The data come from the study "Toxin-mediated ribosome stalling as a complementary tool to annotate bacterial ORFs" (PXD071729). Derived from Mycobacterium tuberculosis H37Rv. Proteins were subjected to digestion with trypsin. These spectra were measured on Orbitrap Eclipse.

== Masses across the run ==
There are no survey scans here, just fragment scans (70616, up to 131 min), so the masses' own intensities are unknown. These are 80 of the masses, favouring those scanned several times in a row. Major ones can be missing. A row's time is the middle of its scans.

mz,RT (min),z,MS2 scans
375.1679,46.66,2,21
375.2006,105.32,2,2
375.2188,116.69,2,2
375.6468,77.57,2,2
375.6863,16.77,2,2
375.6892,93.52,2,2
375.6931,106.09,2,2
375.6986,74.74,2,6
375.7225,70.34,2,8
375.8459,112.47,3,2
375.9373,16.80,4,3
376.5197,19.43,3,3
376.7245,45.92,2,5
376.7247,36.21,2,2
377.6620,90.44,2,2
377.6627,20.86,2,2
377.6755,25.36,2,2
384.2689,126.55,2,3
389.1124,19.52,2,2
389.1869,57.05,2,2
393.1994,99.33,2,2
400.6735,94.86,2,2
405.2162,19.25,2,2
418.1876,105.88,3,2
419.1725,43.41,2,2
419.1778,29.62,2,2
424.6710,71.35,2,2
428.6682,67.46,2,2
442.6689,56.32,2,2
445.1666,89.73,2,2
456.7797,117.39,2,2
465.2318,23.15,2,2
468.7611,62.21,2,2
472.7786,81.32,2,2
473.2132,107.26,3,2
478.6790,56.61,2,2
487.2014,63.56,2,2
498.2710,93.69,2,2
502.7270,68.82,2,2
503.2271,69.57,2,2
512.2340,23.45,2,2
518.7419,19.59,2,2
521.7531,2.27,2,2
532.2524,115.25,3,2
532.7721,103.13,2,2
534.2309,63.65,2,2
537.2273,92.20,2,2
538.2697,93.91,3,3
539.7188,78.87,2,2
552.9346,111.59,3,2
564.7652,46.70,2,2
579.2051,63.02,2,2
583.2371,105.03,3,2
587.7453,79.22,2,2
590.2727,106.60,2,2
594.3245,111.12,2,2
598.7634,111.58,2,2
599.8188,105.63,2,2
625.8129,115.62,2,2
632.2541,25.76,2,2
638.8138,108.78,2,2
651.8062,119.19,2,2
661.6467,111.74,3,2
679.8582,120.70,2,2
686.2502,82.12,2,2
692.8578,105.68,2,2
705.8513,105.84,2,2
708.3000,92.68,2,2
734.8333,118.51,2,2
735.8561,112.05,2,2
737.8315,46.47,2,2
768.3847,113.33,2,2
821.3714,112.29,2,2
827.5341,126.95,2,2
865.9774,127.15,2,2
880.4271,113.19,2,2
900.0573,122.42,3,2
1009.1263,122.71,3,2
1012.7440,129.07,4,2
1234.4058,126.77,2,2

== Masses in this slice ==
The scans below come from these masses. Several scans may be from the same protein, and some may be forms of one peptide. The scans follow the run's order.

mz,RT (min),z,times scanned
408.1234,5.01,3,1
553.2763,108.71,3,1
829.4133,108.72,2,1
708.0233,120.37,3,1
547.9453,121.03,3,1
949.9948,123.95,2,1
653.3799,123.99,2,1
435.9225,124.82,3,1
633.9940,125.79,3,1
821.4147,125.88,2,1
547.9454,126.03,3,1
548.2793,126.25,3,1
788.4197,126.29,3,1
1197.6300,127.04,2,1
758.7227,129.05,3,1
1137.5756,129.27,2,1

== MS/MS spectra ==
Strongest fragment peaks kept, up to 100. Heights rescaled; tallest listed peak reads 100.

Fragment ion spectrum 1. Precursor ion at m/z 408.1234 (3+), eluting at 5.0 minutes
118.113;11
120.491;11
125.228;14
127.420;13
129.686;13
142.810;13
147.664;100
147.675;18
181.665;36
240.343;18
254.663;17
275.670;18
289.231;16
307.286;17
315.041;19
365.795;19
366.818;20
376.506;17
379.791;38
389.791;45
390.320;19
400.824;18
Matched peaks: no assignments
Hits: no reliable match

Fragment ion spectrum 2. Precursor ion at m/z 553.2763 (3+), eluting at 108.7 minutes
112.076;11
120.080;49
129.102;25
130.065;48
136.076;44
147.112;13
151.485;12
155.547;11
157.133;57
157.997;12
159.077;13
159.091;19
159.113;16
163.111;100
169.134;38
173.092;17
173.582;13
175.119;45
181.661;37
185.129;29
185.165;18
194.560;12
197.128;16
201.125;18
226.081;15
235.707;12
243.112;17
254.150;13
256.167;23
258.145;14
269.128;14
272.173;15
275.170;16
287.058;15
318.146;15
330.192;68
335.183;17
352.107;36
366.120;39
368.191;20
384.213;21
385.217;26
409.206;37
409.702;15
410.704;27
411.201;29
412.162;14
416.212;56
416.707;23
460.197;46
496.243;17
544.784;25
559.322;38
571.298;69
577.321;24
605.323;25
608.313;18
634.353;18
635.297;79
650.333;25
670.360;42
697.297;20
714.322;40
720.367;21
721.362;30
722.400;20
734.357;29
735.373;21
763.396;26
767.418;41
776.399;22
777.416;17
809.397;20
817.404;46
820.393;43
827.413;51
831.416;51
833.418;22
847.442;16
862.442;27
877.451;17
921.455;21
Matched peaks: 175.12 is y(1) | 635.30 is y(6) | 318.15 is y(6)^2+ | 734.36 is y(7) | 831.42 is y(8) | 416.21 is y(8)^2+ | 714.32 is b(8) | 827.41 is b(9) | 571.30 is y(6)-CH4SO | 670.36 is y(7)-CH4SO | 767.42 is y(8)-CH4SO | 384.21 is y(8)-CH4SO^2+ | 697.30 is b(8)-NH3 | 809.40 is b(9)-H2O
Hits:
* GPGQM(ox)LGGLPVGQM(ox)GAR (0.90)

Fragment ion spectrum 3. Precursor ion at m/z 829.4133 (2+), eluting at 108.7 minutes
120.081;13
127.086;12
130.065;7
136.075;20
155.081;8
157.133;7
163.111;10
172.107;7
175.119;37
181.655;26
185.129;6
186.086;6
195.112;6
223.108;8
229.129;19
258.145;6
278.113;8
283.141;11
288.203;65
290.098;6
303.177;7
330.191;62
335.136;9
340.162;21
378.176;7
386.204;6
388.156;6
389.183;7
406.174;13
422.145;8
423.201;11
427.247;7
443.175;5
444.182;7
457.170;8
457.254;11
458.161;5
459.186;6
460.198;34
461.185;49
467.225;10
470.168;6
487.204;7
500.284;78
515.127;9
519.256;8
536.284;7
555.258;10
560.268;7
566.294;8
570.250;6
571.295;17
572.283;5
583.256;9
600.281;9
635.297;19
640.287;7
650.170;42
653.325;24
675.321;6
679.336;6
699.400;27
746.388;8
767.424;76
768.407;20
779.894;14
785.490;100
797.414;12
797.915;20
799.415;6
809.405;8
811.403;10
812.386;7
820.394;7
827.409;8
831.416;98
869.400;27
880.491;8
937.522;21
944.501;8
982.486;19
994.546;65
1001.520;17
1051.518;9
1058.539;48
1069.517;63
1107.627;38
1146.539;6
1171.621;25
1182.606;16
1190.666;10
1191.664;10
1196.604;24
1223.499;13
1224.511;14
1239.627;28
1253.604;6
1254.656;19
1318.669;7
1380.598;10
The same neutral mass as scan 2, at another charge and at about the same time. Recurring here: scan 2's b(9), y(1), y(6) and y(8).
Matched peaks: 175.12 is y(1) | 303.18 is y(3) | 635.30 is y(6) | 831.42 is y(8) | 944.50 is y(9) | 1001.52 is y(10) | 1058.54 is y(11) | 1171.62 is y(12) | 1318.67 is y(13) | 155.08 is b(2) | 340.16 is b(4) | 487.20 is b(5) | 600.28 is b(6) | 827.41 is b(9) | 229.13 is y(2)-NH3 | 571.30 is y(6)-CH4SO | 937.52 is y(10)-CH4SO | 994.55 is y(11)-CH4SO | 1107.63 is y(12)-CH4SO | 1254.66 is y(13)-CH4SO | 423.20 is b(5)-CH4SO | 470.17 is b(5)-NH3 | 536.28 is b(6)-CH4SO | 583.26 is b(6)-NH3 | 640.29 is b(7)-NH3 | 809.41 is b(9)-H2O | 127.09 is a(2) | 572.28 is a(6) | 799.42 is a(9) | 797.41 is prec-CH4SO^2+ | 820.39 is prec-H2O^2+ | 283.14 is int(PGQ) | 389.18 is int(QM(ox)L) | 797.92 is prec-CH4SO^2+ isotope
Hits:
* GPGQM(ox)LGGLPVGQM(ox)GAR (0.99)

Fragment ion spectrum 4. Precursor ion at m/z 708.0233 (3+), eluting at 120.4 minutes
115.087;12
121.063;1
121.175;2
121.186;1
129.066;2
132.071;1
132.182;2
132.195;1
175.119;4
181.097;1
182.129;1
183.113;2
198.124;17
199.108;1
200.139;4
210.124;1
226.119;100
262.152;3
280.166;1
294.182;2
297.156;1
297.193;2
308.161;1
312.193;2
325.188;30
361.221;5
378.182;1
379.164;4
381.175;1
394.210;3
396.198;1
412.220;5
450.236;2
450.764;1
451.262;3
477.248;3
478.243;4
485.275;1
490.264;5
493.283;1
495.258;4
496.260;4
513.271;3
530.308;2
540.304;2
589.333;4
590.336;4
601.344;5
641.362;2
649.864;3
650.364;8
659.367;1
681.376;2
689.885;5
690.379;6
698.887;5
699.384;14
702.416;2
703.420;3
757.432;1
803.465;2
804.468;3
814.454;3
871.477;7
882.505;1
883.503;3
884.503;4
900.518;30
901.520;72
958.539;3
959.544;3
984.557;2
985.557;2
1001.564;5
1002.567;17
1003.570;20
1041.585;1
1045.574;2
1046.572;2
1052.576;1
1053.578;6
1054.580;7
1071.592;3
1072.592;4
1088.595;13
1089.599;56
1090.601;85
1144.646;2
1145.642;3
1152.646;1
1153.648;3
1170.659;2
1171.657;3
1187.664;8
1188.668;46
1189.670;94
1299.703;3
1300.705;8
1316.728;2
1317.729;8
Matched peaks: 175.12 is y(1) | 530.31 is y(5) | 601.34 is y(6) | 757.43 is y(8) | 814.45 is y(9) | 871.48 is y(10) | 984.56 is y(11) | 1041.59 is y(12) | 985.56 is y(11) isotope
Hits:
* AM(ox)SSLGSSLGSSGLGGGVAANLGR (0.90)

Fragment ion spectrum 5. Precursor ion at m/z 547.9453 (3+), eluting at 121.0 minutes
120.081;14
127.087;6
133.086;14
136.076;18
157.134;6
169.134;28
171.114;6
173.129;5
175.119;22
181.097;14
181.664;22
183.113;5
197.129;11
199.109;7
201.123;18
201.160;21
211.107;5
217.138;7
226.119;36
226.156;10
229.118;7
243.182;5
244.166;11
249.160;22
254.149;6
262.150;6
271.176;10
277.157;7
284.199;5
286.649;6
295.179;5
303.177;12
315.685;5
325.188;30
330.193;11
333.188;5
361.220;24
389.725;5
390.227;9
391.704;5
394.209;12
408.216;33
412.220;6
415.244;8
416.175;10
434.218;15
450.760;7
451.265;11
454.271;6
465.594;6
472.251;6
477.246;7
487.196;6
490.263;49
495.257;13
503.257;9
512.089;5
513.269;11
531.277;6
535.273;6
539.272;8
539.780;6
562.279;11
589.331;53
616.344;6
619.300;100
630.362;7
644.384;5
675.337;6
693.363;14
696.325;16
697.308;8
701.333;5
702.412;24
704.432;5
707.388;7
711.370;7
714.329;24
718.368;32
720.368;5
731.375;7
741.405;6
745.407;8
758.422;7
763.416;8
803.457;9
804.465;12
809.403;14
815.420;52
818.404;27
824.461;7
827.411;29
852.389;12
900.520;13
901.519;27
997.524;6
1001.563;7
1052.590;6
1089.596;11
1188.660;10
Relative to scan 2, the neutral mass is about 15.99 Da lighter. Shared peaks include scan 2's b(8), b(9) and y(1). Shifted by that mass, divided by the ion's charge: that scan's y(6) to 619.30, y(7) to 718.37, y(8) to 815.42, y(8)^2+ to 408.22.
Matched peaks: 175.12 is y(1) | 303.18 is y(3) | 434.22 is y(4) | 562.28 is y(5) | 619.30 is y(6) | 718.37 is y(7) | 815.42 is y(8) | 408.22 is y(8)^2+ | 487.20 is b(5) | 714.33 is b(8) | 827.41 is b(9) | 701.33 is y(7)-NH3 | 513.27 is y(11)-NH3^2+ | 696.33 is b(8)-H2O | 697.31 is b(8)-NH3 | 763.42 is b(9)-CH4SO | 809.40 is b(9)-H2O | 127.09 is a(2) | 254.15 is int(PVG) | 325.19 is int(GGLP)
Hits:
* GPGQM(ox)LGGLPVGQMGAR (0.99)

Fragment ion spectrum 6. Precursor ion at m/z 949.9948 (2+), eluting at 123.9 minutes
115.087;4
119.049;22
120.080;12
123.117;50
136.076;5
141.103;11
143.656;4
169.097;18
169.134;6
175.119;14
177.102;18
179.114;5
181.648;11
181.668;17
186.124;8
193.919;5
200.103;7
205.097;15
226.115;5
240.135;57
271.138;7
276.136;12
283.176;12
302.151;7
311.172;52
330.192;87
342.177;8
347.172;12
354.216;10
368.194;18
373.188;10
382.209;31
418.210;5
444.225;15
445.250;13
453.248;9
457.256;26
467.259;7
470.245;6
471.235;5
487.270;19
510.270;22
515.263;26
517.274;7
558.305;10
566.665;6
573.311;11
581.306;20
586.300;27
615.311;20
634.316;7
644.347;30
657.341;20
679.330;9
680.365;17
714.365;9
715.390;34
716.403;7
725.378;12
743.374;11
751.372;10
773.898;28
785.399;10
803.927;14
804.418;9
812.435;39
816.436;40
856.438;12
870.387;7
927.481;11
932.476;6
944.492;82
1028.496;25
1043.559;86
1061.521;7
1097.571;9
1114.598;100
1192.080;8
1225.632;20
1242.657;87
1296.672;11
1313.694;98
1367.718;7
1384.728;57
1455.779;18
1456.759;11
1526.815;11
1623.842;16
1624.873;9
Matched peaks: 175.12 is y(1) | 445.25 is y(4) | 573.31 is y(5) | 644.35 is y(6) | 715.39 is y(7) | 816.44 is y(8) | 944.49 is y(9) | 1043.56 is y(10) | 1114.60 is y(11) | 1242.66 is y(12) | 1313.69 is y(13) | 1384.73 is y(14) | 1455.78 is y(15) | 1526.82 is y(16) | 1623.84 is y(17) | 812.44 is y(17)^2+ | 205.10 is b(2) | 276.14 is b(3) | 373.19 is b(4) | 444.23 is b(5) | 515.26 is b(6) | 586.30 is b(7) | 657.34 is b(8) | 785.40 is b(9) | 856.44 is b(10) | 1097.57 is y(11)-NH3 | 1225.63 is y(12)-NH3 | 1296.67 is y(13)-NH3 | 1367.72 is y(14)-NH3 | 803.93 is y(17)-NH3^2+ | 177.10 is a(2) | 487.27 is a(6) | 558.31 is a(7) | 141.10 is int(AP-CO) | 169.10 is int(AP) | 200.10 is int(AQ) | 240.14 is int(APA) | 271.14 is int(AAQ) | 311.17 is int(APAA) | 342.18 is int(AAAQ) | 382.21 is int(PAAAA) | 510.27 is int(PAAAAQ) | 120.08 is immonium F
Hits:
* GFAPAAAAQAVQTAAQNGVR (0.99)

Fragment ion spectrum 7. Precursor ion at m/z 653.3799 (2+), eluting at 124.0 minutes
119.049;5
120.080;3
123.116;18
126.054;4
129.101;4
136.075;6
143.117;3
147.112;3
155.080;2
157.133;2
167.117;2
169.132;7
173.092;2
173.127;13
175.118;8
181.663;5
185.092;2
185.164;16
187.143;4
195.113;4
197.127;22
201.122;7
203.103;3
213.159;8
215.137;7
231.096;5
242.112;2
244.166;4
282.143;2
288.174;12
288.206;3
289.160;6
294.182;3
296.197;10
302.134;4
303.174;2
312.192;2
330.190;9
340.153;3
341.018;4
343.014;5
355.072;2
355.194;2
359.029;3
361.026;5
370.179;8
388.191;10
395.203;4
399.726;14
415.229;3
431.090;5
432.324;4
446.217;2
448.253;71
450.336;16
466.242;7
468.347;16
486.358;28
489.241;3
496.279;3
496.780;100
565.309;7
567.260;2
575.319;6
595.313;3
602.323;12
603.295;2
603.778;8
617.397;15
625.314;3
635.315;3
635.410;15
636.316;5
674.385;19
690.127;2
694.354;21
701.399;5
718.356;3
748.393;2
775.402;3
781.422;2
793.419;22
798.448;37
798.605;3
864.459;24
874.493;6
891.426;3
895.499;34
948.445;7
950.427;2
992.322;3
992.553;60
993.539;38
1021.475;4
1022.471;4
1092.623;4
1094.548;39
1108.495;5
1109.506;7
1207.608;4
Matched peaks: 175.12 is y(1) | 289.16 is y(2) | 489.24 is y(4) | 602.32 is y(5) | 701.40 is y(6) | 798.45 is y(7) | 399.73 is y(7)^2+ | 895.50 is y(8) | 448.25 is y(8)^2+ | 992.55 is y(9) | 496.78 is y(9)^2+ | 215.14 is b(2) | 781.42 is y(7)-NH3 | 197.13 is b(2)-H2O | 296.20 is b(3)-H2O | 187.14 is a(2) | 167.12 is int(PP-CO) | 173.13 is int(TV-CO) | 195.11 is int(PP) | 201.12 is int(TV) | 294.18 is int(VPP)
Hits:
* LTVPPPVIAENR (0.99)
Probably co-isolated: VLTEAVEVAGYR (2+), giving 213.16 is b(2) | 395.20 is y(3) | 466.24 is y(4) | 565.31 is y(5) | 694.35 is y(6) | 793.42 is y(7) | 864.46 is y(8) | 1094.55 is y(10)

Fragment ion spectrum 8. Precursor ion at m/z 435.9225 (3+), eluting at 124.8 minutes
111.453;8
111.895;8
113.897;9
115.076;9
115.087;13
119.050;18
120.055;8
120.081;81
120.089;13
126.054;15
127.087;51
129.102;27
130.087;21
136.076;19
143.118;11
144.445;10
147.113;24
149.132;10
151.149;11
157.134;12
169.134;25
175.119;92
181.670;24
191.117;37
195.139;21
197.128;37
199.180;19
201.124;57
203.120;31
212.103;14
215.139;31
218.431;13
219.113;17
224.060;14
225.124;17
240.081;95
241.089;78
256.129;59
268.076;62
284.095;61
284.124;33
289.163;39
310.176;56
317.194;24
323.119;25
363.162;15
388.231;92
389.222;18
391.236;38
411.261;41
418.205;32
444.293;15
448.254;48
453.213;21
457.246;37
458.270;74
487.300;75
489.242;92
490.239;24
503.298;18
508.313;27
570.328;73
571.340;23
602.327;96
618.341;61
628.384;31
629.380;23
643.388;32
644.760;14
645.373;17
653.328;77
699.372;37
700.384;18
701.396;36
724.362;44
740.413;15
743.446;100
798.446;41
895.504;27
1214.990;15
The same neutral mass as scan 7, at another charge. Recurring here: that scan's y(1), y(2), y(4), y(5), y(6), y(7), y(8) and y(8)^2+.
Matched peaks: 175.12 is y(1) | 289.16 is y(2) | 418.21 is y(3) | 489.24 is y(4) | 602.33 is y(5) | 701.40 is y(6) | 798.45 is y(7) | 895.50 is y(8) | 448.25 is y(8)^2+ | 215.14 is b(2) | 411.26 is b(4) | 508.31 is b(5) | 197.13 is b(2)-H2O | 391.24 is int(VPPP)
Hits:
* LTVPPPVIAENR (0.99)
Probably co-isolated: TSVGATAVMVAAAR (3+), giving 317.19 is y(3) | 388.23 is y(4) | 487.30 is y(5) | 618.34 is y(6)

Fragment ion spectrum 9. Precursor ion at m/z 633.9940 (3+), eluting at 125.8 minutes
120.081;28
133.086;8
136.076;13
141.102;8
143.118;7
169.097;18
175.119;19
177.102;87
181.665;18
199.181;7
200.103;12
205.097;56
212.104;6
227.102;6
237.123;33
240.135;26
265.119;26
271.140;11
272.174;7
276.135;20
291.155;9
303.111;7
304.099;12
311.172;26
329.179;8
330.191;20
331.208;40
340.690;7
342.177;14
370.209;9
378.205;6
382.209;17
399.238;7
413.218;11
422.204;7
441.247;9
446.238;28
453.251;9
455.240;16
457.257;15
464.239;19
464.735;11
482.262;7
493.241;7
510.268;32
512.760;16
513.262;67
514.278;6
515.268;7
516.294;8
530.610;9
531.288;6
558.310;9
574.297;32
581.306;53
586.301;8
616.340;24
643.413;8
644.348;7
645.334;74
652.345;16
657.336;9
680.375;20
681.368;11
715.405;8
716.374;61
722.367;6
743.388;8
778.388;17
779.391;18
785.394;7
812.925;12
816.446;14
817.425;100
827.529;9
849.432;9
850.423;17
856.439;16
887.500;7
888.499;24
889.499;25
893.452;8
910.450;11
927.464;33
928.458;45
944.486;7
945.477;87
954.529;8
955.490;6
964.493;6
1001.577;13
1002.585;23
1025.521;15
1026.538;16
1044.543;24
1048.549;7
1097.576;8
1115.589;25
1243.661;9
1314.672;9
Against scan 6, the neutral mass is about 0.99 Da heavier. Shared peaks include scan 6's b(2), b(3), b(6), b(7), b(8), b(9), b(10) and y(1). Shifted by that mass: that scan's y(4) to 446.24, y(5) to 574.30, y(6) to 645.33, y(7) to 716.37, y(8) to 817.43.
Matched peaks: 175.12 is y(1) | 331.21 is y(3) | 446.24 is y(4) | 574.30 is y(5) | 645.33 is y(6) | 716.37 is y(7) | 817.43 is y(8) | 945.48 is y(9) | 1044.54 is y(10) | 1115.59 is y(11) | 1243.66 is y(12) | 1314.67 is y(13) | 812.93 is y(17)^2+ | 205.10 is b(2) | 276.14 is b(3) | 515.27 is b(6) | 586.30 is b(7) | 657.34 is b(8) | 785.39 is b(9) | 856.44 is b(10) | 955.49 is b(11) | 927.46 is y(9)-H2O | 928.46 is y(9)-NH3 | 464.24 is y(9)-H2O^2+ | 464.74 is y(9)-NH3^2+ | 1026.54 is y(10)-H2O | 1097.58 is y(11)-H2O | 177.10 is a(2) | 141.10 is int(AP-CO) | 169.10 is int(AP) | 200.10 is int(AQ) | 240.14 is int(APA) | 271.14 is int(AAQ) | 311.17 is int(APAA) | 342.18 is int(AAAQ) | 370.21 is int(AQAV) | 382.21 is int(PAAAA) | 510.27 is int(PAAAAQ) | 120.08 is immonium F
Hits:
* GFAPAAAAQAVQTAAQN(deam)GVR (0.99)

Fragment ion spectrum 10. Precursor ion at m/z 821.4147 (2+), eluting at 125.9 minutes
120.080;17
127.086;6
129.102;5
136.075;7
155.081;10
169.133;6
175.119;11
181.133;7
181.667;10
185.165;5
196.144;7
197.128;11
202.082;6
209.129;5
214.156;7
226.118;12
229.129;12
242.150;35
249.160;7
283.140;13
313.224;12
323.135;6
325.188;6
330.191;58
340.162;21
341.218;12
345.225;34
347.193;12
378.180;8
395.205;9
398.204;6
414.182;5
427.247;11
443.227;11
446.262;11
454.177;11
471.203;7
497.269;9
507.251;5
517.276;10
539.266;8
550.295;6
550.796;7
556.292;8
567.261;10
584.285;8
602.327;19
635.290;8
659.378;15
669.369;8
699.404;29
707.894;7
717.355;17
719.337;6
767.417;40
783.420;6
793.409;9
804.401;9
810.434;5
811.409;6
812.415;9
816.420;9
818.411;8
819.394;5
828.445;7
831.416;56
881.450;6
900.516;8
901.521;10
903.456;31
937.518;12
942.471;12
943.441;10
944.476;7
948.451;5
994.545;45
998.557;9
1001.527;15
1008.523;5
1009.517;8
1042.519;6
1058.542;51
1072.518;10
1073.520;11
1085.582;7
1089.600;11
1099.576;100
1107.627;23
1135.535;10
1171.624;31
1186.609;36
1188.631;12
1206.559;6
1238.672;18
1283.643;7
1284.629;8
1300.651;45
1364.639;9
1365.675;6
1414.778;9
Relative to scan 2, this peptide measures about 15.99 Da lighter. Recurring here: scan 2's y(1), y(6) and y(8). Moved by the same mass: that scan's b(9) to 811.41.
Matched peaks: 175.12 is y(1) | 635.29 is y(6) | 831.42 is y(8) | 1001.53 is y(10) | 1058.54 is y(11) | 1171.62 is y(12) | 155.08 is b(2) | 340.16 is b(4) | 471.20 is b(5) | 584.29 is b(6) | 811.41 is b(9) | 229.13 is y(2)-NH3 | 767.42 is y(8)-CH4SO | 937.52 is y(10)-CH4SO | 994.55 is y(11)-CH4SO | 1107.63 is y(12)-CH4SO | 1238.67 is y(13)-CH4SO | 323.14 is b(4)-NH3 | 454.18 is b(5)-NH3 | 567.26 is b(6)-NH3 | 793.41 is b(9)-H2O | 127.09 is a(2) | 556.29 is a(6) | 783.42 is a(9) | 812.42 is prec-H2O^2+ | 283.14 is int(PGQ) | 325.19 is int(GGLP) | 414.18 is int(PGQM)
Hits:
* GPGQMLGGLPVGQM(ox)GAR (0.99)
Probably co-isolated: AGLVNSPVSVDAADGLR (2+), giving 242.15 is b(3) | 341.22 is b(4) | 345.23 is y(3) | 602.33 is y(6) | 717.36 is y(7) | 816.42 is y(8) | 903.46 is y(9) | 1099.58 is y(11) | 1186.61 is y(12) | 1300.65 is y(13)

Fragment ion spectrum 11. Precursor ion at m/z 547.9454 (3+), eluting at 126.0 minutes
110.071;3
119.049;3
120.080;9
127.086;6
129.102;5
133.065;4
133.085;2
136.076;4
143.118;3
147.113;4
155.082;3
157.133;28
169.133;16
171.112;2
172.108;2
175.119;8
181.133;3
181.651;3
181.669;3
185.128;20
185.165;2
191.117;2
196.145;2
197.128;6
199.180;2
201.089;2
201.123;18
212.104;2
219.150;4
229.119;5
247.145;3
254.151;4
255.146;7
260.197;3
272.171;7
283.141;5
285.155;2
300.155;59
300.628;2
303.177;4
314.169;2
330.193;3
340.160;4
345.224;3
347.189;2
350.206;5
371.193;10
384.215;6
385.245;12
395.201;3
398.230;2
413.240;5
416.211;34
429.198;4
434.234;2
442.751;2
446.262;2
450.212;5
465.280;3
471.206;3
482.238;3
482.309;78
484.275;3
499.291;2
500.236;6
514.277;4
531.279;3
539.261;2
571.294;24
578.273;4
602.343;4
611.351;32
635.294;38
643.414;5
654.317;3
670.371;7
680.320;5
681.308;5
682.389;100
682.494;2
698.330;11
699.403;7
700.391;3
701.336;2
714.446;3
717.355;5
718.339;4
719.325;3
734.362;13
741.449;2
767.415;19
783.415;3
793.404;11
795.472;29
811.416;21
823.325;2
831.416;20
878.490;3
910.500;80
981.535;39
Same neutral mass as scan 10, at another charge and at about the same time. The peaks in common include that scan's b(2), b(4), b(5), b(9), y(1), y(6) and y(8).
Matched peaks: 175.12 is y(1) | 303.18 is y(3) | 450.21 is y(4) | 578.27 is y(5) | 635.29 is y(6) | 734.36 is y(7) | 831.42 is y(8) | 416.21 is y(8)^2+ | 155.08 is b(2) | 212.10 is b(3) | 340.16 is b(4) | 471.21 is b(5) | 698.33 is b(8) | 811.42 is b(9) | 514.28 is y(5)-CH4SO | 571.29 is y(6)-CH4SO | 767.42 is y(8)-CH4SO | 384.22 is y(8)-CH4SO^2+ | 680.32 is b(8)-H2O | 681.31 is b(8)-NH3 | 793.40 is b(9)-H2O | 127.09 is a(2) | 783.42 is a(9)
Hits:
* GPGQMLGGLPVGQM(ox)GAR (0.99)
Probably co-isolated: IADIAEPLPR (2+), giving 185.13 is b(2) | 272.17 is y(2) | 300.16 is b(3) | 413.24 is b(4) | 482.31 is y(4) | 484.28 is b(5) | 611.35 is y(5) | 682.39 is y(6) | 795.47 is y(7) | 910.50 is y(8) | 981.54 is y(9)

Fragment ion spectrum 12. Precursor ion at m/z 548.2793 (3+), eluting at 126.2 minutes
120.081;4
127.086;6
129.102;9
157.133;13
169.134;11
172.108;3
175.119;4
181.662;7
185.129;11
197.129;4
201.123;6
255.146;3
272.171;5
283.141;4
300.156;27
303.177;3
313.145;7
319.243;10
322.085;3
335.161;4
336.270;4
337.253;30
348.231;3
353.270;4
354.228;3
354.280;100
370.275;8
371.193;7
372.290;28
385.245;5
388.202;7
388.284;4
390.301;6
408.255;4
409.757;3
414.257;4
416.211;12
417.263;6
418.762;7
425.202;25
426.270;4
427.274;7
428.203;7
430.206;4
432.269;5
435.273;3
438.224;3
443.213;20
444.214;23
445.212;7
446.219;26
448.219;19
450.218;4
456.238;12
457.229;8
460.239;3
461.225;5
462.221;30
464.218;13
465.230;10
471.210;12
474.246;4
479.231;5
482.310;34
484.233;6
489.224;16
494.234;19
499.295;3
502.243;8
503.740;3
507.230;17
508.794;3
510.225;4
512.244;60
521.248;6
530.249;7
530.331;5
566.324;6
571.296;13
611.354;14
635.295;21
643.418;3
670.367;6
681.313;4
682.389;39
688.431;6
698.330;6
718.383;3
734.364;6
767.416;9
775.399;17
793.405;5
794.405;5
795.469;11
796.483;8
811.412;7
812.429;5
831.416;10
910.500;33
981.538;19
Matched peaks: 175.12 is y(1) | 303.18 is y(3) | 450.22 is y(4) | 635.30 is y(6) | 734.36 is y(7) | 831.42 is y(8) | 416.21 is y(8)^2+ | 471.21 is b(5) | 698.33 is b(8) | 811.41 is b(9) | 571.30 is y(6)-CH4SO | 670.37 is y(7)-CH4SO | 767.42 is y(8)-CH4SO | 681.31 is b(8)-NH3 | 793.41 is b(9)-H2O | 127.09 is a(2) | 794.41 is b(9)-H2O isotope
Hits:
* GPGQMLGGLPVGQM(ox)GAR selected as M+1 (0.90)

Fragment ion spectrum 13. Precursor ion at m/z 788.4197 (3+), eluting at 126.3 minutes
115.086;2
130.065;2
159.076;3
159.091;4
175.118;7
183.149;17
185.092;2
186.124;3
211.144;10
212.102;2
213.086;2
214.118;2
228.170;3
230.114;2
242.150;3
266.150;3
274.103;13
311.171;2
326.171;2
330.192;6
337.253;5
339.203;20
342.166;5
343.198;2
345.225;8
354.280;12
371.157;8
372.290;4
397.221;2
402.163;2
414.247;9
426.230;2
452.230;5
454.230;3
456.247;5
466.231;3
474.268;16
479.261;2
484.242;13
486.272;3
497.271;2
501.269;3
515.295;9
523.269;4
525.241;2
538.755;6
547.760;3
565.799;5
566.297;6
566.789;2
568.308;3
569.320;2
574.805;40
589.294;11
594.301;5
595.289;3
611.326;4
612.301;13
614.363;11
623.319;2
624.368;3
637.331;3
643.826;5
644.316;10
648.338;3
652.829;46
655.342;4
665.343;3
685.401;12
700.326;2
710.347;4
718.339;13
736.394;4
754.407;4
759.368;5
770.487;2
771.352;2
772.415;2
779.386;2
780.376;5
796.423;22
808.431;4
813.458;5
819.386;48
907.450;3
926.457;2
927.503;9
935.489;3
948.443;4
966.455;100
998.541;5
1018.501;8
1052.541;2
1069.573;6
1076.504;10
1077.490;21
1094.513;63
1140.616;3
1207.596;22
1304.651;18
Matched peaks: 175.12 is y(1) | 414.25 is y(4) | 515.30 is y(5) | 614.36 is y(6) | 685.40 is y(7) | 813.46 is y(8) | 927.50 is y(9) | 998.54 is y(10) | 1069.57 is y(11) | 1140.62 is y(12) | 796.42 is y(16)^2+ | 230.11 is b(3) | 772.42 is b(9) | 397.22 is y(4)-NH3 | 1052.54 is y(11)-NH3 | 212.10 is b(3)-H2O | 311.17 is b(4)-H2O | 568.31 is b(7)-H2O | 655.34 is b(8)-H2O | 754.41 is b(9)-H2O | 115.09 is a(2) | 159.09 is immonium W
Hits:
* AASVGSLSVPPAWAAANQAVTPAAR (0.99)
Probably co-isolated: TGDPLQFTEDEGIR (2+), giving 159.08 is b(2) | 274.10 is b(3) | 345.23 is y(3) | 371.16 is b(4) | 474.27 is y(4) | 484.24 is b(5) | 589.29 is y(5) | 612.30 is b(6) | 718.34 is y(6) | 759.37 is b(7) | 819.39 is y(7) | 966.46 is y(8) | 1094.51 is y(9) | 1207.60 is y(10) | 1304.65 is y(11)

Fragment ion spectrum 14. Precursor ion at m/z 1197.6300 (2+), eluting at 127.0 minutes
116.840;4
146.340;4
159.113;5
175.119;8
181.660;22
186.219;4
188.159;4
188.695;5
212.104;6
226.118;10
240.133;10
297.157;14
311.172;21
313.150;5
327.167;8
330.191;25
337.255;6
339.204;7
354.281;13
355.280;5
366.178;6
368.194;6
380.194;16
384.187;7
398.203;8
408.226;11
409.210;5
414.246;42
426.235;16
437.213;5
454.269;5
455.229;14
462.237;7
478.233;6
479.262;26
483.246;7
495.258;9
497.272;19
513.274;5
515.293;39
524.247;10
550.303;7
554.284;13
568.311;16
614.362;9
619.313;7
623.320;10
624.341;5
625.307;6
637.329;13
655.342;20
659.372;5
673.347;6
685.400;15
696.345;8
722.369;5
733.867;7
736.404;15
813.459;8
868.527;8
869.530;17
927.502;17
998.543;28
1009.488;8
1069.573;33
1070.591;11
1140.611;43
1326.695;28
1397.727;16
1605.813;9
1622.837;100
Matched peaks: 175.12 is y(1) | 414.25 is y(4) | 515.29 is y(5) | 614.36 is y(6) | 685.40 is y(7) | 813.46 is y(8) | 927.50 is y(9) | 998.54 is y(10) | 1069.57 is y(11) | 1140.61 is y(12) | 1326.70 is y(13) | 1397.73 is y(14) | 1622.84 is y(16) | 673.35 is b(8) | 1605.81 is y(16)-NH3 | 212.10 is b(3)-H2O | 311.17 is b(4)-H2O | 368.19 is b(5)-H2O | 455.23 is b(6)-H2O | 568.31 is b(7)-H2O | 655.34 is b(8)-H2O | 226.12 is int(PQ) | 240.13 is int(PAA) | 297.16 is int(PQA) | 625.31 is int(PQAWAA)
Hits:
* AASVGSLSVPQAWAAANQAVTPAAR (0.99)

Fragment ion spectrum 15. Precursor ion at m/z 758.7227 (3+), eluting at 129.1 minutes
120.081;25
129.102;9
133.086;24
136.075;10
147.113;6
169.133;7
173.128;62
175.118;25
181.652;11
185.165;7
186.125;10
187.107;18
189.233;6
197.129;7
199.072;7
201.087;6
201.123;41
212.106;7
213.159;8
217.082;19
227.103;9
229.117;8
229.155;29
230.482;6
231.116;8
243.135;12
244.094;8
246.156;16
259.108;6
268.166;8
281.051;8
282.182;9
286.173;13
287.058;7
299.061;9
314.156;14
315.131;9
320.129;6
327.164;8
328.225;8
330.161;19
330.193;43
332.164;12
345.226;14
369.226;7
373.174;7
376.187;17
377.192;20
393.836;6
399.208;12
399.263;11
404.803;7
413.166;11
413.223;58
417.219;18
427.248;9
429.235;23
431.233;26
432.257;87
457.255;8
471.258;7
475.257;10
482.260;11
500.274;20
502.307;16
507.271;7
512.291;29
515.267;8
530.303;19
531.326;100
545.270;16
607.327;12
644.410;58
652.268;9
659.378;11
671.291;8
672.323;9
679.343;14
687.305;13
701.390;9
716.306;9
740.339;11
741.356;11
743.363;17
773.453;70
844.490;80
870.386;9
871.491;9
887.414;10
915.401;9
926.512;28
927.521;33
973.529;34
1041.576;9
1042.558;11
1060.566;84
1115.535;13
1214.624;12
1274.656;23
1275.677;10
Matched peaks: 175.12 is y(1) | 246.16 is y(2) | 345.23 is y(3) | 432.26 is y(4) | 531.33 is y(5) | 644.41 is y(6) | 773.45 is y(7) | 844.49 is y(8) | 973.53 is y(9) | 1060.57 is y(10) | 1274.66 is y(12) | 201.12 is b(2) | 429.24 is b(4) | 500.27 is b(5) | 743.36 is b(7) | 887.41 is b(9) | 1115.54 is b(11) | 1042.56 is y(10)-H2O | 482.26 is b(5)-H2O | 870.39 is b(9)-NH3 | 173.13 is a(2) | 185.17 is int(LV-CO) | 187.11 is int(VS) | 199.07 is int(ES-H2O) | 201.09 is int(EA) | 213.16 is int(LV) | 217.08 is int(ES) | 229.12 is int(EV) | 243.14 is int(IE) | 244.09 is int(NE) | 315.13 is int(ANE) | 373.17 is int(SGID) | 399.26 is int(LVSV)
Hits:
* SIEVANESGIDVSEAELVSVAR (0.99)

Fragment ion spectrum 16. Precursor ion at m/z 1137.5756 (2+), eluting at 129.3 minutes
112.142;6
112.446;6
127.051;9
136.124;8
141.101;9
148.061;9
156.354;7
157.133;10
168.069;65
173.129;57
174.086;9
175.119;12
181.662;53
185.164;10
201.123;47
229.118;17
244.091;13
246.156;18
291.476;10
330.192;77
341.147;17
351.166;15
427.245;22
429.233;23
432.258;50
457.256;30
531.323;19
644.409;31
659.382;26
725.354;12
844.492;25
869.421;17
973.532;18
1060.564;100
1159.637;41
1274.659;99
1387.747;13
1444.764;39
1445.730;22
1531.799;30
The same neutral mass as scan 15, at another charge and at about the same time. Recurring here: that scan's y(2), y(4), y(5), y(6), y(8), y(9), y(10) and y(12).
Matched peaks: 175.12 is y(1) | 246.16 is y(2) | 432.26 is y(4) | 531.32 is y(5) | 644.41 is y(6) | 844.49 is y(8) | 973.53 is y(9) | 1060.56 is y(10) | 1159.64 is y(11) | 1274.66 is y(12) | 1387.75 is y(13) | 1444.76 is y(14) | 1531.80 is y(15) | 201.12 is b(2) | 429.23 is b(4) | 725.35 is b(7)-H2O | 173.13 is a(2) | 229.12 is int(EV) | 244.09 is int(NE)
Hits:
* SIEVANESGIDVSEAELVSVAR (0.99)

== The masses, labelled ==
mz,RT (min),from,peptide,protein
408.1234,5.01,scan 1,unknown,-
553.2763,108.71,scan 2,GPGQM(ox)LGGLPVGQM(ox)GAR,PPE18
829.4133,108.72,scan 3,GPGQM(ox)LGGLPVGQM(ox)GAR,PPE18
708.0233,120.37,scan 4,AM(ox)SSLGSSLGSSGLGGGVAANLGR,PPE18
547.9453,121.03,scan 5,GPGQM(ox)LGGLPVGQMGAR,PPE18
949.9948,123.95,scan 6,GFAPAAAAQAVQTAAQNGVR,PPE18
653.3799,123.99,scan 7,LTVPPPVIAENR,PPE18 (or a close relative)
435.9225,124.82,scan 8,LTVPPPVIAENR,PPE18 (or a close relative)
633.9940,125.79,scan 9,GFAPAAAAQAVQTAAQN(deam)GVR,PPE18
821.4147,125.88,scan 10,GPGQMLGGLPVGQM(ox)GAR,PPE18
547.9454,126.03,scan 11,GPGQMLGGLPVGQM(ox)GAR,PPE18
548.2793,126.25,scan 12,GPGQMLGGLPVGQM(ox)GAR selected as M+1,PPE18
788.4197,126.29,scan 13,AASVGSLSVPPAWAAANQAVTPAAR,a variant or close relative of PPE18
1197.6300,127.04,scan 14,AASVGSLSVPQAWAAANQAVTPAAR,PPE18 (or a close relative)
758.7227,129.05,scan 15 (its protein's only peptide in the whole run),SIEVANESGIDVSEAELVSVAR,ybeY (rests on one peptide)
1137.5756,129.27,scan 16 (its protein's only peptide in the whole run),SIEVANESGIDVSEAELVSVAR,ybeY (rests on one peptide)

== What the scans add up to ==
- Scans 2, 3, 4, 5, 6, 7, 8, 9, 10, 11, 12, 13 and 14: 6 peptides of PPE family protein PPE18 (PPE18, L7N675) or of its close relatives.